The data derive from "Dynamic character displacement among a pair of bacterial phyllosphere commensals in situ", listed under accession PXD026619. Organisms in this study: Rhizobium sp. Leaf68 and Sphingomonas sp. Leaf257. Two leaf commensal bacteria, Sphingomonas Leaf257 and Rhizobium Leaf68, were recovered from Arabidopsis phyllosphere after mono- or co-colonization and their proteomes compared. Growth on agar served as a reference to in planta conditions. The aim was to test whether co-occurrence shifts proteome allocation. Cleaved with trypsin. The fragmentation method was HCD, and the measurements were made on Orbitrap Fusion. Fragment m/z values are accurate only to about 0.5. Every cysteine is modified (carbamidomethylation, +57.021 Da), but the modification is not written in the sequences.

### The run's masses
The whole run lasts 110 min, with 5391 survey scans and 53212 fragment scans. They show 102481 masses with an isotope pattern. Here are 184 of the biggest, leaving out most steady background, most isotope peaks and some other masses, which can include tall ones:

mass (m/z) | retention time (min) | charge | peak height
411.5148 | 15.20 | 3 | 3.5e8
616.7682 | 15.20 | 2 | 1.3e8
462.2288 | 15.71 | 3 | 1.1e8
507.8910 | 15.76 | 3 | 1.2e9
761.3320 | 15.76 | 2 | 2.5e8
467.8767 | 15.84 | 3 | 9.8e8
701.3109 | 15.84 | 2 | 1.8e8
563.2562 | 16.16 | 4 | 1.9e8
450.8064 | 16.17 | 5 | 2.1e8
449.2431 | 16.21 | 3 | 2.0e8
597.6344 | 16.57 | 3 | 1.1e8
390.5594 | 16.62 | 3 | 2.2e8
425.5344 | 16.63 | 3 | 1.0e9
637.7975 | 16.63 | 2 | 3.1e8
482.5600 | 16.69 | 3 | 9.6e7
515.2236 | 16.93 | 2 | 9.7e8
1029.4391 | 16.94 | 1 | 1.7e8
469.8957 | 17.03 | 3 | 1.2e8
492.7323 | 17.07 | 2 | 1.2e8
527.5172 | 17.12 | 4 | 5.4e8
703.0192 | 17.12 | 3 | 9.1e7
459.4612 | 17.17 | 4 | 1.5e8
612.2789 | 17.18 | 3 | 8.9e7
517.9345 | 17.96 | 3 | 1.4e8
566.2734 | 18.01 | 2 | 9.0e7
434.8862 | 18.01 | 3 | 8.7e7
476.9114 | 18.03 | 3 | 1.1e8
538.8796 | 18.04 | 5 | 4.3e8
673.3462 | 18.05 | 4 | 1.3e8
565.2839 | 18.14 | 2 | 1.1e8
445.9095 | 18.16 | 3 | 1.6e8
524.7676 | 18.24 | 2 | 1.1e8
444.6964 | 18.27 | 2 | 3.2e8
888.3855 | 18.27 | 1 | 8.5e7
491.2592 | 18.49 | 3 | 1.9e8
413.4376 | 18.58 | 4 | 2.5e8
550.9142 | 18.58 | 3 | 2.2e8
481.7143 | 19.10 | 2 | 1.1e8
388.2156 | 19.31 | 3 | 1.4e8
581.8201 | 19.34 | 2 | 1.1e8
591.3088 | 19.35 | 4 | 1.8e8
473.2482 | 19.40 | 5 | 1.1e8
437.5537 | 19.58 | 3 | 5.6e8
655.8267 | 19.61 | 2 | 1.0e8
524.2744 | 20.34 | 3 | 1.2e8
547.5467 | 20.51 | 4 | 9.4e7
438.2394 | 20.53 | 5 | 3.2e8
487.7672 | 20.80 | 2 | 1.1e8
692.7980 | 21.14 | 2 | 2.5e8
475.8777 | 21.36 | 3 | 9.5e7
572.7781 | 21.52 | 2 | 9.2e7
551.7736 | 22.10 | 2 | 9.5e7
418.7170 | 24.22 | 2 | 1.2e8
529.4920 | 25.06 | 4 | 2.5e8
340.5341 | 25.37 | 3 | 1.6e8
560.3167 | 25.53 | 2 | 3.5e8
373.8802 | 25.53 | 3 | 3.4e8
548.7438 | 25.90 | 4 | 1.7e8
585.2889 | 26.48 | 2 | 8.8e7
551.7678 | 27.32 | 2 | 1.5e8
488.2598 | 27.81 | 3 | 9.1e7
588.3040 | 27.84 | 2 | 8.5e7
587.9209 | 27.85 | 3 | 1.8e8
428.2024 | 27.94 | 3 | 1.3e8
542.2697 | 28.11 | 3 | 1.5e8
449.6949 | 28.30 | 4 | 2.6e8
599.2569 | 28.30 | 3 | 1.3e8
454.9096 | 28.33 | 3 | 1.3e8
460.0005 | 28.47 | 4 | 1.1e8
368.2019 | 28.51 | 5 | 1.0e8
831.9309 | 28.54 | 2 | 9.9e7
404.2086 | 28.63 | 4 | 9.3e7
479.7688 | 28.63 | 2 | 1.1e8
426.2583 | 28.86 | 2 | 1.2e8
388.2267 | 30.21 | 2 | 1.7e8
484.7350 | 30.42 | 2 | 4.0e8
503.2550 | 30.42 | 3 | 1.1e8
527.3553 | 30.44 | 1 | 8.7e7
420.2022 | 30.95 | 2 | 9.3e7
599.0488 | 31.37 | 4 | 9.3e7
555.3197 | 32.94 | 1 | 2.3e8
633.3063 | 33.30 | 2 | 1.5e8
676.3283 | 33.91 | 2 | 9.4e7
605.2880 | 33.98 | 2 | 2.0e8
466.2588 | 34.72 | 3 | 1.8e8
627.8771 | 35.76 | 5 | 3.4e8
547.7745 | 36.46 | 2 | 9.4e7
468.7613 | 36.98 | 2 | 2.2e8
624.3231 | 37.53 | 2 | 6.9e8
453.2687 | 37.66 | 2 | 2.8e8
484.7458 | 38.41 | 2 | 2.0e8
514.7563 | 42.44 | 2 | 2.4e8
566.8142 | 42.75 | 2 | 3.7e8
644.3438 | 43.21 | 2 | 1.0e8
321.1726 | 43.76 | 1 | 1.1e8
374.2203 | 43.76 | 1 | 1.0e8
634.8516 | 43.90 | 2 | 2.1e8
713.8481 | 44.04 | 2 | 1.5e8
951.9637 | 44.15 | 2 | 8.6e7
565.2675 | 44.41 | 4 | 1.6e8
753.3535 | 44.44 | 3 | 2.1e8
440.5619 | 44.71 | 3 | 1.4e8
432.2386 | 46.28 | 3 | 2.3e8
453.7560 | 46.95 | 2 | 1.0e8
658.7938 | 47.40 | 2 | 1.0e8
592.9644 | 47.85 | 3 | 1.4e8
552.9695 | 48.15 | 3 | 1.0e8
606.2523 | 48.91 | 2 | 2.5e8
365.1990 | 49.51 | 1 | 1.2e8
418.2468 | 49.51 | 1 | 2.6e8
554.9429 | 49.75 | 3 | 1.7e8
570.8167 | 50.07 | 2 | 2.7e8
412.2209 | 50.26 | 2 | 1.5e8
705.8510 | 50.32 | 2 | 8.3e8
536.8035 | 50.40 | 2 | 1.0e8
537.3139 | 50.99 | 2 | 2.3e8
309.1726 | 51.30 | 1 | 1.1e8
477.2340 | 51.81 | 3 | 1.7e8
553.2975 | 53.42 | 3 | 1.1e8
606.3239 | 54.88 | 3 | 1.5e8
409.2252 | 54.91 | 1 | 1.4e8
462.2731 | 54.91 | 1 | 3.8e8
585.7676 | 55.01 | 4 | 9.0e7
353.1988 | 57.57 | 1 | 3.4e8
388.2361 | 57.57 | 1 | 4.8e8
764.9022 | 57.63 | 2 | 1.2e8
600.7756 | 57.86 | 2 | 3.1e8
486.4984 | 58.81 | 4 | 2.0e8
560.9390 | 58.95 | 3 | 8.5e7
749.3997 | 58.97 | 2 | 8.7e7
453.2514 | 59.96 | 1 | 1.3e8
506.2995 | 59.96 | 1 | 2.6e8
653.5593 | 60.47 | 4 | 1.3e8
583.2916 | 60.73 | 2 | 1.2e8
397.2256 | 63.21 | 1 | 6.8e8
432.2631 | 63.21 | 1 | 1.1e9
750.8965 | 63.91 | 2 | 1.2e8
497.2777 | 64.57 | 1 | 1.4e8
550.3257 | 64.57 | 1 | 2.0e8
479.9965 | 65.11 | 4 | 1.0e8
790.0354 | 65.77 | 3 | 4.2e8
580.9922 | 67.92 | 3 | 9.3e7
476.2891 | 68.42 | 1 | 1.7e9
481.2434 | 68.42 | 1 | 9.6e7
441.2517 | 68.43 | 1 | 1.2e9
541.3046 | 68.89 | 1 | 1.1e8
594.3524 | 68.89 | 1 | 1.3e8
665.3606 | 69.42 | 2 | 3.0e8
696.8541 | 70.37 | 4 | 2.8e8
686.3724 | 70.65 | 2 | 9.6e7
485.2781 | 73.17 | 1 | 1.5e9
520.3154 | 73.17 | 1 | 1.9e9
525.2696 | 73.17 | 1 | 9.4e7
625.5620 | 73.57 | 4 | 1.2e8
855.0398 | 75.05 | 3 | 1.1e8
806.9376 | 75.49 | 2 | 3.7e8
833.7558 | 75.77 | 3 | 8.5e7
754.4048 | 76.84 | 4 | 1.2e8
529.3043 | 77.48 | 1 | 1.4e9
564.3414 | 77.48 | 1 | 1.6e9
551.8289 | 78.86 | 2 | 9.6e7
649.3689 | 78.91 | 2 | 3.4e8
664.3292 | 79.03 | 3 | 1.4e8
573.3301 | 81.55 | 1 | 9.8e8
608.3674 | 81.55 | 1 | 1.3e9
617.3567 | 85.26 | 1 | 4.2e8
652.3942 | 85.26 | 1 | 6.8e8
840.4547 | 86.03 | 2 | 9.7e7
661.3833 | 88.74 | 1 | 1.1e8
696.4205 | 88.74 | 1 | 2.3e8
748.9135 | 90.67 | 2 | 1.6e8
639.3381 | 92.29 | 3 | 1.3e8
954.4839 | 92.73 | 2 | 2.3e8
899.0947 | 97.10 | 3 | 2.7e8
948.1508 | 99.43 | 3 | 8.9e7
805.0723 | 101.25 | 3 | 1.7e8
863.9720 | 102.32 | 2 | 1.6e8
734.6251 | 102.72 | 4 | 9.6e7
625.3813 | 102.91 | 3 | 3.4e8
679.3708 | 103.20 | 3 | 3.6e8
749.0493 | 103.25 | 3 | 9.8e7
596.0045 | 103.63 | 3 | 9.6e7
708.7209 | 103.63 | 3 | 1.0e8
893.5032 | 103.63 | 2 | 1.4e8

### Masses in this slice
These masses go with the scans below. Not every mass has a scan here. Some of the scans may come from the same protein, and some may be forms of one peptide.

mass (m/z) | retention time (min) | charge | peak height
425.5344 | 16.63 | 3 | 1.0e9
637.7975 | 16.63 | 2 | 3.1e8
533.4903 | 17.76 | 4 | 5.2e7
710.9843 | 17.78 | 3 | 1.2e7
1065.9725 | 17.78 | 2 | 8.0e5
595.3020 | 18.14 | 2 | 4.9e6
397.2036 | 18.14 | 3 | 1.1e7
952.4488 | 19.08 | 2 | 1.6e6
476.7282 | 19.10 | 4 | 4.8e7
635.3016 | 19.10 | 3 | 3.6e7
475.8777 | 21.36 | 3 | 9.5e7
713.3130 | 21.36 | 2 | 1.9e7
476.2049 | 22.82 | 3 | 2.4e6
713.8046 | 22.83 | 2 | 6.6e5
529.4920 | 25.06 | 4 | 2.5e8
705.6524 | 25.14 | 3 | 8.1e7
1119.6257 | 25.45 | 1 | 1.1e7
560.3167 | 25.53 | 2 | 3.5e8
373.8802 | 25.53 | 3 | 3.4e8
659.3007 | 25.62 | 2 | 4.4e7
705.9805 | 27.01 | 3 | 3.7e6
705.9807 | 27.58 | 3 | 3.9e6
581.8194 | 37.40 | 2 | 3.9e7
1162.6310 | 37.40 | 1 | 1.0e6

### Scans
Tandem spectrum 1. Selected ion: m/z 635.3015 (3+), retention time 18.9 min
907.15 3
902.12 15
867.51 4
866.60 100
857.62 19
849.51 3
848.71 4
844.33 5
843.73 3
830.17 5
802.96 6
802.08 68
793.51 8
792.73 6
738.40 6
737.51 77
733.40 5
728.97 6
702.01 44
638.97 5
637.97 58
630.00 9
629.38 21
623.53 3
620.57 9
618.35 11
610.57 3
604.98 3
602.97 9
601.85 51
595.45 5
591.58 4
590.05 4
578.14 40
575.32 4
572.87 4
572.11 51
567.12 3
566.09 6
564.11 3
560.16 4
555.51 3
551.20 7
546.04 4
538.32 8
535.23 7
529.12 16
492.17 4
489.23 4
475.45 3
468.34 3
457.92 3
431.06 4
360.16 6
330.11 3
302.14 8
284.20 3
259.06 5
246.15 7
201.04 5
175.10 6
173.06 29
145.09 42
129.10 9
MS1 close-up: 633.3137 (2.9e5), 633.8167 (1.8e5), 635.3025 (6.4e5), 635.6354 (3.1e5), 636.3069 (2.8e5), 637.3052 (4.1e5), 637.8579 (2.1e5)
Ranked matches:
1) TAEEAKAQWRDEENAR (0.99)
Source protein: DUF2171 domain-containing protein (N4G62_07690, A0ABU5LPN5, Sphingomonas sanguinis)
Assignments: 866.60 = y14^2+ | 737.51 = y12^2+ | 802.08 = y13^2+ | 637.97 = y10^2+ | 601.85 = y15^3+ | 702.01 = y11^2+ | 145.09 = a2 | 578.14 = y14^3+ | 173.06 = b2 | 857.62 = y14-H2O^2+ | 529.12 = y13-H2O^3+ or y8-H2O^2+ | 902.12 = y15^2+ | 618.35 = y5 | 538.32 = y8^2+ | 302.14 = b3 | 246.15 = y2 | 175.10 = y1 | 360.16 = y3 | 733.40 = y6 | 489.23 = y4 | 284.20 = b3-H2O

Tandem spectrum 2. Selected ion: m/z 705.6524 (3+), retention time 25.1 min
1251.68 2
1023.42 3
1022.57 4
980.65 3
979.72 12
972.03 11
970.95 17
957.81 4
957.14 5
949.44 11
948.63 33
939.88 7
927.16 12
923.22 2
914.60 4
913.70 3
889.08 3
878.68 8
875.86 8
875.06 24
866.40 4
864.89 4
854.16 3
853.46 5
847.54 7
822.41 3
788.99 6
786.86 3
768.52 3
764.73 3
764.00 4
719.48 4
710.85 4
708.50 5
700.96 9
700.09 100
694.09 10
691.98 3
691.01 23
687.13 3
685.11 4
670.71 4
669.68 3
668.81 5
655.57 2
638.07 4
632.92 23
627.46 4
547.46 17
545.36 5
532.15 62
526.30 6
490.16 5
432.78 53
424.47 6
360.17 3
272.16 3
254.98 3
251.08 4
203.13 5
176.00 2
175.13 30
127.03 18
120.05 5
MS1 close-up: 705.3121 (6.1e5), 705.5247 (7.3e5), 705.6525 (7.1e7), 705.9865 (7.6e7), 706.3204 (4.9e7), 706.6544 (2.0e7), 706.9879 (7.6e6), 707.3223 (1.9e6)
Ranked matches:
1) AMFGDRTNENDRYGQANR (0.99)
Source protein: DUF2171 domain-containing protein (N4G62_07690, A0ABU5LPN5, Sphingomonas sanguinis)
Assignments: 700.09 = precursor-H2O^3+ | 532.15 = y13^3+ | 432.78 = y7^2+ | 175.13 = y1 | 547.46 = y9^2+ | 970.95 = b17^2+ | 979.72 = y8 | 878.68 = b15^2+ | 120.05 = immonium F | 203.13 = b2 | 708.50 = y6 | 668.81 = y11^2+ | 957.14 = y16^2+ | 545.36 = y5 | 719.48 = y12^2+ | 980.65 = y8 13C | 272.16 = y2-NH3 | 360.17 = y3 | 1251.68 = b11

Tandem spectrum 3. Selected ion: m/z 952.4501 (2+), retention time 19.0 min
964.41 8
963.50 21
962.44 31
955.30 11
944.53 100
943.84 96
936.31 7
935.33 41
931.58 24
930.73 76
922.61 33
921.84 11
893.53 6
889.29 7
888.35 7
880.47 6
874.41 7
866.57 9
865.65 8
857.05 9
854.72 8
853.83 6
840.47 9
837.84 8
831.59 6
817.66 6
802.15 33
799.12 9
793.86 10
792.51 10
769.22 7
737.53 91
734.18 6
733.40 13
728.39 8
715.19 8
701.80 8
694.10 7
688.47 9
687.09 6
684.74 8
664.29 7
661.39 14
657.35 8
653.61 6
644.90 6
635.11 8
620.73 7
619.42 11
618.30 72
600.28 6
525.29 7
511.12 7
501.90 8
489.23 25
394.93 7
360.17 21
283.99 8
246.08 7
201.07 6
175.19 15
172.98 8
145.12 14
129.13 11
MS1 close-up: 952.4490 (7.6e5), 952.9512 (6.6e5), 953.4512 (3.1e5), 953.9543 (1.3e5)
Same neutral mass as scan 1, in a different charge state and at about the same time. Shared peaks include scan 1's y2, y3, y4, y5, y6, y12^2+, y13^2+ and y14^2+.
Ranked matches:
1) TAEEAKAQWRDEENAR (0.99)
Source protein: DUF2171 domain-containing protein (N4G62_07690, A0ABU5LPN5, Sphingomonas sanguinis)
Assignments: 943.84 = precursor-H2O^2+ | 737.53 = y12^2+ | 618.30 = y5 | 802.15 = y13^2+ | 489.23 = y4 | 360.17 = y3 | 175.19 = y1 | 145.12 = a2 | 733.40 = y6 | 619.42 = y5 13C | 866.57 = y14^2+ | 172.98 = b2 | 246.08 = y2 | 889.29 = y7 | 600.28 = y5-H2O

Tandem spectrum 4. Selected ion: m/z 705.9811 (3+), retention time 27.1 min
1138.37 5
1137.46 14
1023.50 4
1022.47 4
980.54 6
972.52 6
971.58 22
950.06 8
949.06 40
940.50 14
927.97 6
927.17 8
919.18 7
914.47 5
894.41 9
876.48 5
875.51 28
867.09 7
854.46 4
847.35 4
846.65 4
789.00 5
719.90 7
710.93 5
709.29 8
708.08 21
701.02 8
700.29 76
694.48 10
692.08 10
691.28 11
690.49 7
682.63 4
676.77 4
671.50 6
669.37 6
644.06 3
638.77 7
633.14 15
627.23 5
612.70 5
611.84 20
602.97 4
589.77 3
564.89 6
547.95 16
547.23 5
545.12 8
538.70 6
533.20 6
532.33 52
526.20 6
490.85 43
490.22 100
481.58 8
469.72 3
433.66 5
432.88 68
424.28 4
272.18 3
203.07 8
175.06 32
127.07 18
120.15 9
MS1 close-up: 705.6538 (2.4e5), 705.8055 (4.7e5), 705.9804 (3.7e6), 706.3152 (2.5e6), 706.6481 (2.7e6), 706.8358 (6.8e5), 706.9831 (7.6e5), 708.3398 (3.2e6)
Compared with scan 2, the neutral mass is about 0.99 Da heavier. Recurring here: scan 2's b2, y1, y5, y6, y7^2+, y9^2+, y12^2+ and y13^3+.
Ranked matches:
1) AMFGDRTN[+0.9840]ENDRYGQANR (0.50)
2) AMFGDRTNEN[+0.9840]DRYGQANR (0.45)
Source protein: DUF2171 domain-containing protein (N4G62_07690, A0ABU5LPN5, Sphingomonas sanguinis)
Assignments, taking the likeliest candidate: 490.22 = y8^2+ | 700.29 = precursor-H2O^3+ | 432.88 = y7^2+ | 532.33 = y13^3+ | 175.06 = y1 | 971.58 = b17^2+ | 708.08 = y6 | 611.84 = y10^2+ | 1137.46 = b10 | 691.28 = y6-NH3 | 894.41 = b8 | 120.15 = immonium F | 545.12 = y5 | 203.07 = b2 | 719.90 = y12^2+ | 669.37 = y11^2+ | 914.47 = b16^2+ | 547.23 = y9^2+ | 1138.37 = b10 13C | 272.18 = y2-NH3

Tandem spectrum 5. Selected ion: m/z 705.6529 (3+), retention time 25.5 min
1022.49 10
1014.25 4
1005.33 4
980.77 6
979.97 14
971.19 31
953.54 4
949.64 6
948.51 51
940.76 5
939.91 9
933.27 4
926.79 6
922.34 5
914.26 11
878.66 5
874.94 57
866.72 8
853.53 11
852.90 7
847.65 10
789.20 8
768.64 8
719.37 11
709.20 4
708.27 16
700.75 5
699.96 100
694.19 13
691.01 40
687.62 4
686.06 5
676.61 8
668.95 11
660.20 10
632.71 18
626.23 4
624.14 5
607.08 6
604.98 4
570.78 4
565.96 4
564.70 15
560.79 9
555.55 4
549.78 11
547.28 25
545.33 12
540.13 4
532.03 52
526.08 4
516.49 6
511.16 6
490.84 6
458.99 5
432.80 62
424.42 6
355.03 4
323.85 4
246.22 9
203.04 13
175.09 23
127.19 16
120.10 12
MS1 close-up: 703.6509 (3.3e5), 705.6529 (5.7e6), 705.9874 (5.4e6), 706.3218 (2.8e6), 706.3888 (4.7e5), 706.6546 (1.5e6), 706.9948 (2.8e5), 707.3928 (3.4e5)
The same precursor as scan 2 and at about the same time. The peaks in common include that scan's y1, y5, y6, y7^2+, y9^2+, y11^2+, y12^2+ and y13^3+.
Ranked matches:
1) AMFGDRTNENDRYGQANR (0.99)
Source protein: DUF2171 domain-containing protein (N4G62_07690, A0ABU5LPN5, Sphingomonas sanguinis)
Assignments: 699.96 = precursor-H2O^3+ | 432.80 = y7^2+ | 532.03 = y13^3+ | 971.19 = b17^2+ | 547.28 = y9^2+ | 175.09 = y1 | 708.27 = y6 | 203.04 = b2 | 545.33 = y5 | 120.10 = immonium F | 668.95 = y11^2+ | 719.37 = y12^2+ | 914.26 = b16^2+ | 1022.49 = b9 or y17^2+ | 709.20 = y6 13C | 626.23 = b11^2+

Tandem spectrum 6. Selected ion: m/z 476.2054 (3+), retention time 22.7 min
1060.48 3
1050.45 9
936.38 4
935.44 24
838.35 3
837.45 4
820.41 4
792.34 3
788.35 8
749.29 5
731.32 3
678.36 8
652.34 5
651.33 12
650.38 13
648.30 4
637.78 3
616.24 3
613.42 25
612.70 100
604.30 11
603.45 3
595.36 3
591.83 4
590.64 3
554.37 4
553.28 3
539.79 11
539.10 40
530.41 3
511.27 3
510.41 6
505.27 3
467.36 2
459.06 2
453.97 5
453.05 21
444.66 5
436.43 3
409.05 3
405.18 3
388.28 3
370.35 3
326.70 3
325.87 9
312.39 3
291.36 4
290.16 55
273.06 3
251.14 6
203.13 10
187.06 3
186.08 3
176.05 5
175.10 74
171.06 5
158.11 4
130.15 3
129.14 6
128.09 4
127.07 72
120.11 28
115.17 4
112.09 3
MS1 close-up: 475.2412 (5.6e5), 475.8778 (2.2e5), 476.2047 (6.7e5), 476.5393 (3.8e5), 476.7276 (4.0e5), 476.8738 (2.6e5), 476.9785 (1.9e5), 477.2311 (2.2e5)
Against scan 2, this peptide measures about 688.34 Da lighter. The peaks in common include that scan's b2 and y1. Moved by the same mass, divided by the ion's charge: that scan's y16^2+ to 612.70 (y10^2+ here).
Ranked matches:
1) AMFGDRTNEN[+0.9840]DR (0.99)
Source protein: DUF2171 domain-containing protein (N4G62_07690, A0ABU5LPN5, Sphingomonas sanguinis)
Assignments: 612.70 = y10^2+ | 175.10 = y1 | 290.16 = y2 | 539.10 = y9^2+ | 120.11 = immonium F | 203.13 = b2 | 678.36 = b6 or y11^2+ | 749.29 = y6 | 158.11 = y1-NH3 | 648.30 = y5 | 1060.48 = y9-NH3 | 405.18 = y3 | 731.32 = y6-H2O

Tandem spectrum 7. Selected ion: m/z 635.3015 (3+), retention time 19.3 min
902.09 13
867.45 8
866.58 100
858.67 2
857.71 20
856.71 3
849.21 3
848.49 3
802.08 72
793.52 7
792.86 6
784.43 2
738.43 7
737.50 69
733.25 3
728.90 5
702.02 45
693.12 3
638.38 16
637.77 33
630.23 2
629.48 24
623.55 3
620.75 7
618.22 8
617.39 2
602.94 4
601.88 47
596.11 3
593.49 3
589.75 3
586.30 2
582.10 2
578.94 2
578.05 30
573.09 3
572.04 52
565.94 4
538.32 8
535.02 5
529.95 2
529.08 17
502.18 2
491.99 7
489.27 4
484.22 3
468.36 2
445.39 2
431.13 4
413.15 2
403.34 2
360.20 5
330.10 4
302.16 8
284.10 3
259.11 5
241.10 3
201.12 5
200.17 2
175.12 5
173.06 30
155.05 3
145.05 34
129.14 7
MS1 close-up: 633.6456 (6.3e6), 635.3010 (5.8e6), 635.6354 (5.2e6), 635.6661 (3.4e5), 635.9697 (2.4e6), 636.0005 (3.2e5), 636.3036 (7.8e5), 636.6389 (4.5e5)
Same precursor as scan 1 and at about the same time. Shared peaks include scan 1's y8^2+, y10^2+, y11^2+, y12^2+, y13^2+, y14^2+, y15^2+ and y15^3+.
Ranked matches:
1) TAEEAKAQWRDEENAR (0.99)
Source protein: DUF2171 domain-containing protein (N4G62_07690, A0ABU5LPN5, Sphingomonas sanguinis)
Assignments: 866.58 = y14^2+ | 802.08 = y13^2+ | 737.50 = y12^2+ | 601.88 = y15^3+ | 702.02 = y11^2+ | 145.05 = a2 | 637.77 = y10^2+ | 173.06 = b2 | 578.05 = y14^3+ or b10-NH3^2+ | 857.71 = y14-H2O^2+ or y14-NH3^2+ | 529.08 = y13-H2O^3+ or y8-H2O^2+ | 902.09 = y15^2+ | 302.16 = b3 | 618.22 = y5 | 538.32 = y8^2+ | 175.12 = y1 | 360.20 = y3 | 489.27 = y4 | 431.13 = b4 | 733.25 = y6 | 284.10 = b3-H2O | 484.22 = b5-H2O | 155.05 = b2-H2O | 630.23 = b6 | 502.18 = b5 | 413.15 = b4-H2O

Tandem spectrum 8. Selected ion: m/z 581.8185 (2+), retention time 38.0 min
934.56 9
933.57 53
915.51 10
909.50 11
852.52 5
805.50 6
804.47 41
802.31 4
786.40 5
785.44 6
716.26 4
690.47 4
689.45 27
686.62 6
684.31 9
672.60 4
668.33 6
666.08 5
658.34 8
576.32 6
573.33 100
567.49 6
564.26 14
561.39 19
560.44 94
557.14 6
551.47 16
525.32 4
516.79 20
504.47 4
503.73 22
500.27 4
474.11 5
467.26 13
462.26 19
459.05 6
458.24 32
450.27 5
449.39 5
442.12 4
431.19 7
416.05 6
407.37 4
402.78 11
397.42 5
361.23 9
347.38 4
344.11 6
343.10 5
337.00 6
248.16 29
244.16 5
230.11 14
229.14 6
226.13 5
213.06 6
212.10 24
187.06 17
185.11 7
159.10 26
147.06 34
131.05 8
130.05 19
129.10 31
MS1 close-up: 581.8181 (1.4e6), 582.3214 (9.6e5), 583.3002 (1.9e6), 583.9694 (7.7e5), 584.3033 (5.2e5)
Ranked matches:
1) [+43.0058]-SVEDKVTLTK (0.85)
2) something else (0.15)
Source protein: DUF2171 domain-containing protein (N4G62_07690, A0ABU5LPN5, Sphingomonas sanguinis)
Assignments: 933.57 = y8 | 804.47 = y7 | 147.06 = y1 | 458.24 = b8^2+ or y8-H2O^2+ | 129.10 = y1-H2O | 248.16 = y2 | 689.45 = y6 | 212.10 = b2-H2O | 516.79 = y9^2+ | 561.39 = y5 | 462.26 = y4 | 230.11 = b2 | 467.26 = y8^2+ | 402.78 = y7^2+ | 915.51 = b8 | 934.56 = y8 13C | 361.23 = y3 | 684.31 = b6-NH3 | 131.05 = b1 | 785.44 = b7-NH3 | 805.50 = y7 13C | 474.11 = b4 | 690.47 = y6 13C | 802.31 = b7

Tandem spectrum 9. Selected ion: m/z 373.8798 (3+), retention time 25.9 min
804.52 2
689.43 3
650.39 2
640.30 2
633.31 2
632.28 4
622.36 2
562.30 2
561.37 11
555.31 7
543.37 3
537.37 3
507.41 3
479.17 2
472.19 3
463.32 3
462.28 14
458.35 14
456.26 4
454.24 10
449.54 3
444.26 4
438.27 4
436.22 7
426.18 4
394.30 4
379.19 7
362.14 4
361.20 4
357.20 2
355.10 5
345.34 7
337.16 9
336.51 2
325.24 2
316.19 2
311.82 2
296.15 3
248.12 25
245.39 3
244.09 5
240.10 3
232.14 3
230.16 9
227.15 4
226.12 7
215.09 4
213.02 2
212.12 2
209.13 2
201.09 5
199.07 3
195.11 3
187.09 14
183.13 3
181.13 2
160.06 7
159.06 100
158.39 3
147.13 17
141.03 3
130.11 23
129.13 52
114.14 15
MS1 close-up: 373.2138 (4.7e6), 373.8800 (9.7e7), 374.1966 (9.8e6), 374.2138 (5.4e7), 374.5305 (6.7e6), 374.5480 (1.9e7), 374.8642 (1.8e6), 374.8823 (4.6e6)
Relative to scan 8, the neutral mass is about 43.00 Da lighter. Recurring here: scan 8's y1, y2, y3, y4, y5, y6 and y7. Shifted by that mass: scan 8's b2 to 187.09.
Ranked matches:
1) SVEDKVTLTK (0.99)
Source protein: DUF2171 domain-containing protein (N4G62_07690, A0ABU5LPN5, Sphingomonas sanguinis)
Assignments: 159.06 = a2 | 129.13 = y1-H2O | 248.12 = y2 | 147.13 = y1 | 187.09 = b2 | 462.28 = y4 | 458.35 = y8-H2O^2+ | 561.37 = y5 | 230.16 = y2-H2O | 361.20 = y3 | 444.26 = y4-H2O | 463.32 = y4 13C | 689.43 = y6 | 316.19 = b3 | 640.30 = b6-H2O | 804.52 = y7 | 562.30 = y5 13C

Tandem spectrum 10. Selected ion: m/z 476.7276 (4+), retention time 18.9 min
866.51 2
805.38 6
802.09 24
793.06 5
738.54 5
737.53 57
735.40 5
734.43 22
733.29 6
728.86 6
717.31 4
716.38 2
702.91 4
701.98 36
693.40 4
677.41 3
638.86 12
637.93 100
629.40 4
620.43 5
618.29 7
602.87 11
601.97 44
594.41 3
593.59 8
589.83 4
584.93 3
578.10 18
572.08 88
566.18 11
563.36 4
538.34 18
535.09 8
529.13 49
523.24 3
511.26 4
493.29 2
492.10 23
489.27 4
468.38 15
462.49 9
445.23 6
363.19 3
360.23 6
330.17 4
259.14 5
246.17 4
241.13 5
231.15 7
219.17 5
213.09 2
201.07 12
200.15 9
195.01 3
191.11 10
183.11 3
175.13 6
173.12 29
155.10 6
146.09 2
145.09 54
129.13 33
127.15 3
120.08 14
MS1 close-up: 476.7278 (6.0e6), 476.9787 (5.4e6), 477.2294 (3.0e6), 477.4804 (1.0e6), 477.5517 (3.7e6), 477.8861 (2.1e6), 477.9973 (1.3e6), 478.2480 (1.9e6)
Same neutral mass as scan 1, in a different charge state and at about the same time. The peaks in common include scan 1's y5, y6, y8^2+, y10^2+, y11^2+, y12^2+, y13^2+ and y14^2+.
Ranked matches:
1) TAEEAKAQWRDEENAR (0.99)
Source protein: DUF2171 domain-containing protein (N4G62_07690, A0ABU5LPN5, Sphingomonas sanguinis)
Assignments: 637.93 = y10^2+ | 737.53 = y12^2+ | 145.09 = a2 | 601.97 = y15^3+ or y9^2+ | 701.98 = y11^2+ | 173.12 = b2 | 802.09 = y13^2+ | 492.10 = y12^3+ | 578.10 = y14^3+ or b10-NH3^2+ | 538.34 = y8^2+ | 468.38 = y11^3+ | 535.09 = y13^3+ | 618.29 = y5 | 175.13 = y1 | 360.23 = y3 | 733.29 = y6 | 155.10 = b2-H2O | 246.17 = y2 | 489.27 = y4 | 866.51 = y14^2+

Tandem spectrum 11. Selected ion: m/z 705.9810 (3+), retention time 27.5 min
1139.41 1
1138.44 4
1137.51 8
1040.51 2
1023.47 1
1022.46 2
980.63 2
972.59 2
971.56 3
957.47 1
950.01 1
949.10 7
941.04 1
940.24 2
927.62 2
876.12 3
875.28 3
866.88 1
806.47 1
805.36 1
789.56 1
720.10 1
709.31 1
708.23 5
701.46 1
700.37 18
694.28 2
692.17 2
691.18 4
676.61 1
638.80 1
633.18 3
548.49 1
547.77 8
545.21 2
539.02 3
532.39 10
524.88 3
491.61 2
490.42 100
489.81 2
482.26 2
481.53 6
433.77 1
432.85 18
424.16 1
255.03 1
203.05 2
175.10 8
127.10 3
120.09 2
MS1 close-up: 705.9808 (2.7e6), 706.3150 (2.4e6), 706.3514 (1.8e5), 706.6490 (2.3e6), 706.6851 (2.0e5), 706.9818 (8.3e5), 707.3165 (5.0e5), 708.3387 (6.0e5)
Ranked matches:
1) AMFGDRTNEN[+0.9840]DRYGQANR (0.40)
2) something else (0.60)
Source protein: DUF2171 domain-containing protein (N4G62_07690, A0ABU5LPN5, Sphingomonas sanguinis), if the peptide is right
Assignments: 490.42 = y8^2+ | 432.85 = y7^2+ | 700.37 = precursor-H2O^3+ | 532.39 = y13^3+ | 1137.51 = b10 | 547.77 = y9^2+ | 708.23 = y6 | 1138.44 = b10 13C | 971.56 = b17^2+ | 545.21 = y5 | 1022.46 = b9 | 203.05 = b2 | 1023.47 = b9 13C | 709.31 = y6 13C

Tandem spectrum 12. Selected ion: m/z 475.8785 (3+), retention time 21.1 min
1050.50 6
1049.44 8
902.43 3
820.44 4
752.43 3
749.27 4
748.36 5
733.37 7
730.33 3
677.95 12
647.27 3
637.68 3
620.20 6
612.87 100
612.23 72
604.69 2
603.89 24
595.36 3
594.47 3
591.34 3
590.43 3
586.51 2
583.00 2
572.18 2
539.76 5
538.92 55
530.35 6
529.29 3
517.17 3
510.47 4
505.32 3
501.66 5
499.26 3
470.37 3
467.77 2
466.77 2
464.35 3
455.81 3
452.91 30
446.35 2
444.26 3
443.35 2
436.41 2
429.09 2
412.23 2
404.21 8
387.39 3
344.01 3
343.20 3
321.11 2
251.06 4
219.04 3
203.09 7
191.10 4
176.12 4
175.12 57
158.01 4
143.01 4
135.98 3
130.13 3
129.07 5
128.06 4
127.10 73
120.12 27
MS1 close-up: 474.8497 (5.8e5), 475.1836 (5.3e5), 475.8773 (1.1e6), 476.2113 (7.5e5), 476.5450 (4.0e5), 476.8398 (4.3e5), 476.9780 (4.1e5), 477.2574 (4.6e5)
Compared with scan 6, this peptide measures about 0.98 Da lighter. The peaks in common include scan 6's b2, y1, y9^2+ and y10^2+.
Ranked matches:
1) AMFGDRTNENDR (0.99)
Source protein: DUF2171 domain-containing protein (N4G62_07690, A0ABU5LPN5, Sphingomonas sanguinis)
Assignments: 612.23 = y10^2+ | 175.12 = y1 | 538.92 = y9^2+ | 452.91 = y7^2+ | 120.12 = immonium F | 677.95 = y11^2+ | 404.21 = y3 | 203.09 = b2 | 748.36 = y6 | 647.27 = y5 | 730.33 = y6-H2O

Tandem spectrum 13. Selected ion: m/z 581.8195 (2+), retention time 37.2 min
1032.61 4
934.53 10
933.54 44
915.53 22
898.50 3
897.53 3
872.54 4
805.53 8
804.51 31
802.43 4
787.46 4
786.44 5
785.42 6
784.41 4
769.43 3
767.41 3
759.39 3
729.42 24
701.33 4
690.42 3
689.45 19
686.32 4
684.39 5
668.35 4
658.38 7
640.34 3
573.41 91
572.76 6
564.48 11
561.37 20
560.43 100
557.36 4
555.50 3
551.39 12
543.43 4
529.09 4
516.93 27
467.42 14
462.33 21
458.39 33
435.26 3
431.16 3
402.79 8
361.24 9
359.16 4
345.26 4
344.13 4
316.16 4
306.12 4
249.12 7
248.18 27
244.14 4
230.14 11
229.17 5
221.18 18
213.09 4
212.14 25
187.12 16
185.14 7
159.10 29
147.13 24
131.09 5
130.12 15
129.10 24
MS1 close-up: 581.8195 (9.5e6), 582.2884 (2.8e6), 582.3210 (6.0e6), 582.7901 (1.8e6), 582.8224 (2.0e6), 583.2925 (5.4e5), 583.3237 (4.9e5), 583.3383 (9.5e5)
Same precursor as scan 8. Recurring here: scan 8's y4, y5, y6, y7, y7^2+, y8, y8^2+ and y9^2+.
Ranked matches:
1) [+43.0058]-SVEDKVTLTK (0.85)
2) something else (0.15)
Source protein: DUF2171 domain-containing protein (N4G62_07690, A0ABU5LPN5, Sphingomonas sanguinis)
Assignments: 933.54 = y8 | 458.39 = b8^2+ or y8-H2O^2+ | 804.51 = y7 | 516.93 = y9^2+ | 248.18 = y2 | 212.14 = b2-H2O | 147.13 = y1 | 129.10 = y1-H2O | 915.53 = b8 | 462.33 = y4 | 561.37 = y5 | 689.45 = y6 | 467.42 = y8^2+ | 230.14 = b2 | 934.53 = y8 13C | 361.24 = y3 | 402.79 = y7^2+ | 805.53 = y7 13C | 785.42 = b7-NH3 | 131.09 = b1 | 684.39 = b6-NH3 | 784.41 = b7-H2O | 1032.61 = y9 | 802.43 = b7 | 701.33 = b6 | 359.16 = b3 | 543.43 = y5-H2O | 345.26 = y6^2+ | 897.53 = b8-H2O | 690.42 = y6 13C

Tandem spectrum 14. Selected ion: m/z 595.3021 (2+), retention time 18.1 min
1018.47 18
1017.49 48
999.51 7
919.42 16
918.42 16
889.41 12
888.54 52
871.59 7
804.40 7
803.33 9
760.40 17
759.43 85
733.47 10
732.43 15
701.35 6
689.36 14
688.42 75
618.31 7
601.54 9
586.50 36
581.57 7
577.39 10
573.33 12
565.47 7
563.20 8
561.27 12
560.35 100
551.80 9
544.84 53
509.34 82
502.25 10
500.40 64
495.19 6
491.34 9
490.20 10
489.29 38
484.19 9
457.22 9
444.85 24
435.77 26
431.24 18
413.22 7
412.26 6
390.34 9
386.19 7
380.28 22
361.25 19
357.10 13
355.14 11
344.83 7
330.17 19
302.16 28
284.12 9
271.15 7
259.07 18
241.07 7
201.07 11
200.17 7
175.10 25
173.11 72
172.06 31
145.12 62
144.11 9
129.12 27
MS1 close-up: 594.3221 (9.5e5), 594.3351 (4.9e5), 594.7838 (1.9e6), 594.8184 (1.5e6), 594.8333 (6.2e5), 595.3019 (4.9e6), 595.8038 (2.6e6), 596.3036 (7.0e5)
Compared with scan 10, this peptide measures about 714.29 Da lighter. Shared peaks include scan 10's b2 and y1. Shifted by that mass, divided by the ion's charge: that scan's y11^2+ to 344.83 (y5^2+ here), y12^2+ to 380.28 (y6^2+ here), y13^2+ to 444.85 (y7^2+ here), y14^2+ to 509.34 (y8^2+ here).
Ranked matches:
1) TAEEAKAQWR (0.99)
Source protein: DUF2171 domain-containing protein (N4G62_07690, A0ABU5LPN5, Sphingomonas sanguinis)
Assignments: 560.35 = y4 | 759.43 = y6 | 509.34 = y8^2+ | 688.42 = y5 | 173.11 = b2 | 145.12 = a2 | 544.84 = y9^2+ | 888.54 = y7 | 1017.49 = y8 | 489.29 = y3 | 586.50 = precursor-H2O^2+ | 302.16 = b3 | 175.10 = y1 | 444.85 = y7^2+ | 380.28 = y6^2+ | 361.25 = y2 | 431.24 = b4 | 1018.47 = y8 13C | 760.40 = y6 13C | 689.36 = y5 13C | 561.27 = y4 13C | 889.41 = y7 13C | 490.20 = y3 13C | 502.25 = b5 | 284.12 = b3-H2O | 484.19 = b5-H2O | 413.22 = b4-H2O | 871.59 = y7-NH3 | 344.83 = y5^2+ | 999.51 = y8-H2O | 701.35 = b7

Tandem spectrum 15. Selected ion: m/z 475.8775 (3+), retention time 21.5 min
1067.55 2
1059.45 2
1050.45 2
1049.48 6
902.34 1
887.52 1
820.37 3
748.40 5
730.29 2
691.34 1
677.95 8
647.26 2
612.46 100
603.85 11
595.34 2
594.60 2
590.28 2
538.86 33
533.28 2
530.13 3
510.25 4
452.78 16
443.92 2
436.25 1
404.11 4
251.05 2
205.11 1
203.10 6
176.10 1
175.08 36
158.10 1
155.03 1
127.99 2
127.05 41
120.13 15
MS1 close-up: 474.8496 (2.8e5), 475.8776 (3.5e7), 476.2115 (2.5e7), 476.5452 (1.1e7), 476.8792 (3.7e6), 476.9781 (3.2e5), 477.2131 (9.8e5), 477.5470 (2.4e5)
The same precursor as scan 12 and at about the same time. The peaks in common include scan 12's y1, y3, y5, y6, y7^2+, y9^2+, y10^2+ and y11^2+.
Ranked matches:
1) AMFGDRTNENDR (0.99)
Source protein: DUF2171 domain-containing protein (N4G62_07690, A0ABU5LPN5, Sphingomonas sanguinis)
Assignments: 612.46 = y10^2+ | 175.08 = y1 | 538.86 = y9^2+ | 452.78 = y7^2+ | 120.13 = immonium F | 677.95 = y11^2+ | 203.10 = b2 | 748.40 = y6 | 510.25 = y8^2+ | 404.11 = y3 | 730.29 = y6-H2O | 1059.45 = y9-NH3 | 647.26 = y5

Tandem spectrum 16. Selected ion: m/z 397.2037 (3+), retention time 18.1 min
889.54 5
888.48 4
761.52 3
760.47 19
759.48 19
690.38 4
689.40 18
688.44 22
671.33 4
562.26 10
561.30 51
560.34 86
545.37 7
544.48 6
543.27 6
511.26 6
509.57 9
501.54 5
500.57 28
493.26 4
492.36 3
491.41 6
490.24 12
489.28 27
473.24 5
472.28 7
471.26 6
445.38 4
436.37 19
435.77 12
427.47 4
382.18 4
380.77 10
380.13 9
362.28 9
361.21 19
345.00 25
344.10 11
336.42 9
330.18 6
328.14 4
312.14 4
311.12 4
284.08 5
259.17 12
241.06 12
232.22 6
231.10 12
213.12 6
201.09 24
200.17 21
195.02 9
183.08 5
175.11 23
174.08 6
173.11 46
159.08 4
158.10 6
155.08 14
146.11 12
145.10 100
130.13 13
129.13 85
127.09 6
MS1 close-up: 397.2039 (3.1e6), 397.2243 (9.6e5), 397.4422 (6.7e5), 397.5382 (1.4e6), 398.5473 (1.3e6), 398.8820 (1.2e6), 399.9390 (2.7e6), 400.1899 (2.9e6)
Same neutral mass as scan 14, at another charge and at about the same time. Shared peaks include that scan's y3, y4, y5, y5^2+, y6, y6^2+, y7 and y8^2+.
Ranked matches:
1) TAEEAKAQWR (0.99)
Source protein: DUF2171 domain-containing protein (N4G62_07690, A0ABU5LPN5, Sphingomonas sanguinis)
Assignments: 145.10 = a2 | 560.34 = y4 | 173.11 = b2 | 489.28 = y3 | 345.00 = y5^2+ | 175.11 = y1 | 688.44 = y5 | 361.21 = y2 | 759.48 = y6 | 155.08 = b2-H2O | 435.77 = y7-H2O^2+ | 509.57 = y8^2+ | 380.13 = y6^2+ | 472.28 = y3-NH3 | 543.27 = y4-NH3 | 158.10 = y1-NH3 | 471.26 = y3-H2O | 284.08 = b3-H2O | 888.48 = y7

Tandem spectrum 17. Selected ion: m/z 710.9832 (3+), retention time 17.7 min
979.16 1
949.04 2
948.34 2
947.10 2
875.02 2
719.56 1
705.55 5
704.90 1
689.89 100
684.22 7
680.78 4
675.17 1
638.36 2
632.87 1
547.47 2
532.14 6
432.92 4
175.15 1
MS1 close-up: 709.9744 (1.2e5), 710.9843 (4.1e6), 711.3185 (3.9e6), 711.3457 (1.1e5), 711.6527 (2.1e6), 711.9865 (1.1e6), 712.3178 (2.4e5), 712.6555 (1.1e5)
Against scan 5, this peptide measures about 15.99 Da heavier. Shared peaks include scan 5's y1, y7^2+, y9^2+ and y13^3+.
Ranked matches:
1) AM[+15.9949]FGDRTNENDRYGQANR (0.90)
Source protein: DUF2171 domain-containing protein (N4G62_07690, A0ABU5LPN5, Sphingomonas sanguinis)
Assignments: 532.14 = y13^3+ | 432.92 = y7^2+ | 547.47 = y9^2+ | 175.15 = y1

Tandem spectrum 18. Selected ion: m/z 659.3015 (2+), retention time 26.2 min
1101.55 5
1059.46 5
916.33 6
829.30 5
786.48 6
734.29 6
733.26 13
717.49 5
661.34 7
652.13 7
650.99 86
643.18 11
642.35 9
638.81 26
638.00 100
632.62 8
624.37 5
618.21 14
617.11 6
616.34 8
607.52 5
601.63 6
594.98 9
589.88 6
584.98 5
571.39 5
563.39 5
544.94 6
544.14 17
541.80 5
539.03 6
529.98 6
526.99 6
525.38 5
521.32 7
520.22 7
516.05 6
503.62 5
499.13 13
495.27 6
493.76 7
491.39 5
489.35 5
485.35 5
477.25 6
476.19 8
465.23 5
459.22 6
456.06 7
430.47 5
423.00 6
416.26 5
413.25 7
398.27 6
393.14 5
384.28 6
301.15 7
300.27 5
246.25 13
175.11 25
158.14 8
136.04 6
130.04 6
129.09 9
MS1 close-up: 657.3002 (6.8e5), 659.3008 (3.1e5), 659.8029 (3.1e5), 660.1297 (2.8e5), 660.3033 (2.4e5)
Relative to scan 10, the neutral mass is about 586.29 Da lighter. The peaks in common include that scan's y1, y2, y4, y5 and y6.
Ranked matches:
1) [+43.0058]-AQWRDEENAR (0.70)
2) something else (0.30)
Source protein: DUF2171 domain-containing protein (N4G62_07690, A0ABU5LPN5, Sphingomonas sanguinis), if the peptide is right
Assignments: 175.11 = y1 | 618.21 = y5 | 733.26 = y6 | 246.25 = y2 | 158.14 = y1-NH3 | 734.29 = y6 13C | 829.30 = b6 | 489.35 = y4

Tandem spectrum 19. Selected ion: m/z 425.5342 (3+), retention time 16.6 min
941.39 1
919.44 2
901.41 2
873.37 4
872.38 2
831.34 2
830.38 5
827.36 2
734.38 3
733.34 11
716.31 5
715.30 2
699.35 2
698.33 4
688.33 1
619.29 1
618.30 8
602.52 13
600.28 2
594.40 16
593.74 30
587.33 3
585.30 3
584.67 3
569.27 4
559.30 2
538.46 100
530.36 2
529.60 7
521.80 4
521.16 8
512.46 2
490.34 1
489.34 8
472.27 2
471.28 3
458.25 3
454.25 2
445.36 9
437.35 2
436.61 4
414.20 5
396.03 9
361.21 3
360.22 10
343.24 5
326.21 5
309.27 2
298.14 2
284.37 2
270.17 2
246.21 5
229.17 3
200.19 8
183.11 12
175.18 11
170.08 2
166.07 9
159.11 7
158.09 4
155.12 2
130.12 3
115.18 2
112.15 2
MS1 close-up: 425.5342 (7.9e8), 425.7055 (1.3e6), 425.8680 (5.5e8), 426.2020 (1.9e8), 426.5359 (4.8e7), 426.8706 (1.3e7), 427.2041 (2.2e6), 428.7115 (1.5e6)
Against scan 10, the neutral mass is about 629.30 Da lighter. Recurring here: that scan's y1, y2, y3, y4, y5, y6 and y8^2+.
Ranked matches:
1) AQWRDEENAR (0.99)
Source protein: DUF2171 domain-containing protein (N4G62_07690, A0ABU5LPN5, Sphingomonas sanguinis)
Assignments: 538.46 = y8^2+ | 593.74 = y9-H2O^2+ or y9-NH3^2+ | 602.52 = y9^2+ | 183.11 = b2-NH3 | 733.34 = y6 | 175.18 = y1 | 360.22 = y3 | 445.36 = y7^2+ | 396.03 = y9-H2O^3+ | 200.19 = b2 | 489.34 = y4 | 618.30 = y5 | 159.11 = immonium W | 343.24 = y3-NH3 | 716.31 = y6-NH3 | 246.21 = y2 | 158.09 = y1-NH3 | 458.25 = b7^2+ | 734.38 = y6 13C | 471.28 = y4-H2O | 361.21 = y3 13C | 229.17 = y2-NH3 | 600.28 = y5-H2O | 490.34 = y4 13C | 619.29 = y5 13C

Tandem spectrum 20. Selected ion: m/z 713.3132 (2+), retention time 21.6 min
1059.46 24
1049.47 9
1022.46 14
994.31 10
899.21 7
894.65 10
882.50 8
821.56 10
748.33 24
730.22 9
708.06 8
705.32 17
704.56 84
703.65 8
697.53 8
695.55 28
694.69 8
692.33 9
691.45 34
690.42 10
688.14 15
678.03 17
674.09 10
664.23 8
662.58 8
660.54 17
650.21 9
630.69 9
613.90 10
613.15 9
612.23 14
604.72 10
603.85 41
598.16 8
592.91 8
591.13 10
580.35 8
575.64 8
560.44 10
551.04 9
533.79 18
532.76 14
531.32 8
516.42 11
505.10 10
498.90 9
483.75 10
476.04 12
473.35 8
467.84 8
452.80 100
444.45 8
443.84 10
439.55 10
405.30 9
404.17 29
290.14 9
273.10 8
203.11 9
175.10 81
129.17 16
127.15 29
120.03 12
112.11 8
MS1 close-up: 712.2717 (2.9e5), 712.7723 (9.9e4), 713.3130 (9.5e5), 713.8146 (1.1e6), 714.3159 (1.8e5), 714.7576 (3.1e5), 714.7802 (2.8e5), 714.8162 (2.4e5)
Same neutral mass as scan 15, at another charge and at about the same time. Recurring here: that scan's b2, y3, y6, y7^2+ and y10^2+.
Ranked matches:
1) AMFGDRTNENDR (0.99)
Source protein: DUF2171 domain-containing protein (N4G62_07690, A0ABU5LPN5, Sphingomonas sanguinis)
Assignments: 452.80 = y7^2+ | 704.56 = precursor-H2O^2+ | 175.10 = y1 or a2 | 404.17 = y3 | 748.33 = y6 | 1059.46 = y9-NH3 | 1022.46 = b9 | 612.23 = y10^2+ | 120.03 = immonium F | 290.14 = y2 | 203.11 = b2 | 405.30 = y3 13C | 273.10 = y2-NH3

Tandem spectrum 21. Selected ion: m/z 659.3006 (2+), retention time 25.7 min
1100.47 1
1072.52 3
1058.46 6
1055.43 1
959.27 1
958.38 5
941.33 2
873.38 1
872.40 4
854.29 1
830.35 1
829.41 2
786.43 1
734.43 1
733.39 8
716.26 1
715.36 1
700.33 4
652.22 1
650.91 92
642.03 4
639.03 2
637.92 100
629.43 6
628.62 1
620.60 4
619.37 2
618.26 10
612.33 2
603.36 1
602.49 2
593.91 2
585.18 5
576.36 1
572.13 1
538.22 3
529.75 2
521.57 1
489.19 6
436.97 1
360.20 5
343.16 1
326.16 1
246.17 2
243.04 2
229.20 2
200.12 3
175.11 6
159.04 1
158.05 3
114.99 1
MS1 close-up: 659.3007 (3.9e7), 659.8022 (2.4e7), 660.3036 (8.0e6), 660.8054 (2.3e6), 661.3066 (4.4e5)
Against scan 19, the neutral mass is about 43.01 Da heavier. Recurring here: scan 19's y1, y2, y3, y4, y5, y6 and y8^2+. Shifted by that mass: scan 19's b2 to 243.04.
Ranked matches:
1) [+43.0058]-AQWRDEENAR (0.90)
Source protein: DUF2171 domain-containing protein (N4G62_07690, A0ABU5LPN5, Sphingomonas sanguinis)
Assignments: 618.26 = y5 | 733.39 = y6 | 175.11 = y1 | 489.19 = y4 | 1058.46 = y8-NH3 | 585.18 = b4 | 360.20 = y3 | 958.38 = b7 | 700.33 = b5 | 872.40 = y7-NH3 | 158.05 = y1-NH3 | 1072.52 = b8 | 538.22 = y8^2+ | 243.04 = b2 | 619.37 = y5 13C | 829.41 = b6 | 246.17 = y2 | 959.27 = b7 13C | 873.38 = y7-NH3 13C | 734.43 = y6 13C

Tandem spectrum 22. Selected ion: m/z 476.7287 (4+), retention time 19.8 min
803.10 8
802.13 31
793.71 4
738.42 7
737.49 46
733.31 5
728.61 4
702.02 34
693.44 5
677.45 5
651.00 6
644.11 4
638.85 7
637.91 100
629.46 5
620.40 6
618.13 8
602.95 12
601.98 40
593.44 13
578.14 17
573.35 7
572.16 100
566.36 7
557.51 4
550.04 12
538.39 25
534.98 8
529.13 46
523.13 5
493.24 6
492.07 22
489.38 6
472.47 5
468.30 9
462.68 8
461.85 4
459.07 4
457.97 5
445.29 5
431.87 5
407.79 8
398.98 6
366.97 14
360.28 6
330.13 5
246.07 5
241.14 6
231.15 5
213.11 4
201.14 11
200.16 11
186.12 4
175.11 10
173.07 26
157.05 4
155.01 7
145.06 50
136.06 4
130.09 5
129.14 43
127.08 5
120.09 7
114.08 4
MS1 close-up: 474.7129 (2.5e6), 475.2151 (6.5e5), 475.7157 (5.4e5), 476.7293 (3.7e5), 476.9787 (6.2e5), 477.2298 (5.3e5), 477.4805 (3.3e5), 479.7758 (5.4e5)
Same neutral mass as scan 3, in a different charge state. Recurring here: scan 3's b2, y1, y2, y3, y4, y6, y12^2+ and y13^2+.
Ranked matches:
1) TAEEAKAQWRDEENAR (0.99)
Source protein: DUF2171 domain-containing protein (N4G62_07690, A0ABU5LPN5, Sphingomonas sanguinis)
Assignments: 637.91 = y10^2+ | 145.06 = a2 | 737.49 = y12^2+ | 601.98 = y15^3+ or y9^2+ | 702.02 = y11^2+ | 802.13 = y13^2+ | 173.07 = b2 | 538.39 = y8^2+ | 492.07 = y12^3+ | 593.44 = y9-H2O^2+ | 175.11 = y1 | 468.30 = y11^3+ | 534.98 = y13^3+ | 360.28 = y3 | 489.38 = y4 | 733.31 = y6 | 246.07 = y2

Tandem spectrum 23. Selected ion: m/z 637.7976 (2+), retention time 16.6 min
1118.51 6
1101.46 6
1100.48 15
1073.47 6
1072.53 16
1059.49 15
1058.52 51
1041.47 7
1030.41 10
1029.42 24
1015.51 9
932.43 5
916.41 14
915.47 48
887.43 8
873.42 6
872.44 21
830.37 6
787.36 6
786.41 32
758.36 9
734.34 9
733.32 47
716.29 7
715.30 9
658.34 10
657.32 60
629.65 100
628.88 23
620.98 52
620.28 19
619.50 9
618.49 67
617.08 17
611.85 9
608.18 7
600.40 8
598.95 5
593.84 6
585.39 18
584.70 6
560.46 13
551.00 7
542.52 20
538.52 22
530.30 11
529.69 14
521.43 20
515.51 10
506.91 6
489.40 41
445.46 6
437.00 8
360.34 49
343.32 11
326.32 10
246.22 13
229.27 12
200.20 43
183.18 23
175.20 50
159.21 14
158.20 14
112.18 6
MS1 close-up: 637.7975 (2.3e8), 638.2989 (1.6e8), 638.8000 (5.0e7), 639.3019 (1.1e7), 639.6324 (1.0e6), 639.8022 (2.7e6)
Same neutral mass as scan 19, at another charge and at about the same time. The peaks in common include scan 19's y1, y2, y3, y4, y5, y6, y7^2+ and y8^2+.
Ranked matches:
1) AQWRDEENAR (0.99)
Source protein: DUF2171 domain-containing protein (N4G62_07690, A0ABU5LPN5, Sphingomonas sanguinis)
Assignments: 618.49 = y5 | 657.32 = b5 | 175.20 = y1 | 360.34 = y3 | 915.47 = b7 | 733.32 = y6 | 200.20 = b2 | 489.40 = y4 | 786.41 = b6 | 1029.42 = b8 | 183.18 = b2-NH3 | 628.88 = precursor-H2O^2+ | 538.52 = y8^2+ | 872.44 = y7-NH3 | 542.52 = b4 | 1072.53 = a9 | 1100.48 = b9 | 159.21 = immonium W | 158.20 = y1-NH3 | 916.41 = b7 13C | 246.22 = y2 | 229.27 = y2-NH3 | 343.32 = y3-NH3 | 658.34 = b5 13C | 515.51 = b8^2+ | 1030.41 = b8 13C | 715.30 = y6-H2O | 734.34 = y6 13C | 619.50 = y5 13C | 887.43 = a7 | 600.40 = y5-H2O | 551.00 = b9^2+ | 787.36 = b6 13C | 873.42 = y7-NH3 13C | 1101.46 = b9 13C | 445.46 = y7^2+

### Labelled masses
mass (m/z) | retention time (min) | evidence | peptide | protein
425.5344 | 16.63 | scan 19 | AQWRDEENAR | DUF2171 domain-containing protein (A0ABU5LPN5)
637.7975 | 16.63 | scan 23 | AQWRDEENAR | DUF2171 domain-containing protein (A0ABU5LPN5)
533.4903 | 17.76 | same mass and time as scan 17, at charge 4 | AM[+15.9949]FGDRTNENDRYGQANR | DUF2171 domain-containing protein (A0ABU5LPN5)
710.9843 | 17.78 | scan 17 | AM[+15.9949]FGDRTNENDRYGQANR | DUF2171 domain-containing protein (A0ABU5LPN5)
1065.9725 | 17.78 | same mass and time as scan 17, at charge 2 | AM[+15.9949]FGDRTNENDRYGQANR | DUF2171 domain-containing protein (A0ABU5LPN5)
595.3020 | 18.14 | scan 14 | TAEEAKAQWR | DUF2171 domain-containing protein (A0ABU5LPN5)
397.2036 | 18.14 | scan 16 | TAEEAKAQWR | DUF2171 domain-containing protein (A0ABU5LPN5)
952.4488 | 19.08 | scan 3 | TAEEAKAQWRDEENAR | DUF2171 domain-containing protein (A0ABU5LPN5)
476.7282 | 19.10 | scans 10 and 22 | TAEEAKAQWRDEENAR | DUF2171 domain-containing protein (A0ABU5LPN5)
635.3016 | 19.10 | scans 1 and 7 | TAEEAKAQWRDEENAR | DUF2171 domain-containing protein (A0ABU5LPN5)
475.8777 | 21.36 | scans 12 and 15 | AMFGDRTNENDR | DUF2171 domain-containing protein (A0ABU5LPN5)
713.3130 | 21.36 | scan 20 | AMFGDRTNENDR | DUF2171 domain-containing protein (A0ABU5LPN5)
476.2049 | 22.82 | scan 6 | AMFGDRTNEN[+0.9840]DR | DUF2171 domain-containing protein (A0ABU5LPN5)
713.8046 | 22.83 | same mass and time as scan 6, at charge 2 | AMFGDRTNEN[+0.9840]DR | DUF2171 domain-containing protein (A0ABU5LPN5)
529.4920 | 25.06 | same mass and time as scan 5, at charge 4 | AMFGDRTNENDRYGQANR | DUF2171 domain-containing protein (A0ABU5LPN5)
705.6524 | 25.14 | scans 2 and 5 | AMFGDRTNENDRYGQANR | DUF2171 domain-containing protein (A0ABU5LPN5)
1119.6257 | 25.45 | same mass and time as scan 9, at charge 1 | SVEDKVTLTK | DUF2171 domain-containing protein (A0ABU5LPN5)
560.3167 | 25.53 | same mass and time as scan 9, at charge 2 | SVEDKVTLTK | DUF2171 domain-containing protein (A0ABU5LPN5)
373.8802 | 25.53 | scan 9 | SVEDKVTLTK | DUF2171 domain-containing protein (A0ABU5LPN5)
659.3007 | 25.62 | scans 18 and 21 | [+43.0058]-AQWRDEENAR | DUF2171 domain-containing protein (A0ABU5LPN5)
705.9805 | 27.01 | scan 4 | AMFGDRTN[+0.9840]ENDRYGQANR (site uncertain) | DUF2171 domain-containing protein (A0ABU5LPN5)
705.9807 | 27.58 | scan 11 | AMFGDRTNEN[+0.9840]DRYGQANR (only a guess) | DUF2171 domain-containing protein (A0ABU5LPN5), if the peptide is right
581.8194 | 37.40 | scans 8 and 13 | [+43.0058]-SVEDKVTLTK | DUF2171 domain-containing protein (A0ABU5LPN5)
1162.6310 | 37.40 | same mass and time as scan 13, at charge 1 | [+43.0058]-SVEDKVTLTK | DUF2171 domain-containing protein (A0ABU5LPN5)

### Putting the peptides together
- Scans 1, 2, 3, 4, 5, 6, 7, 8, 9, 10, 12, 13, 14, 15, 16, 17, 19, 20, 21, 22 and 23: 6 peptides of DUF2171 domain-containing protein (N4G62_07690, A0ABU5LPN5, Sphingomonas sanguinis). These scans cover residues 329-372 of its 433 residues. Scans 11 and 18 may belong here too.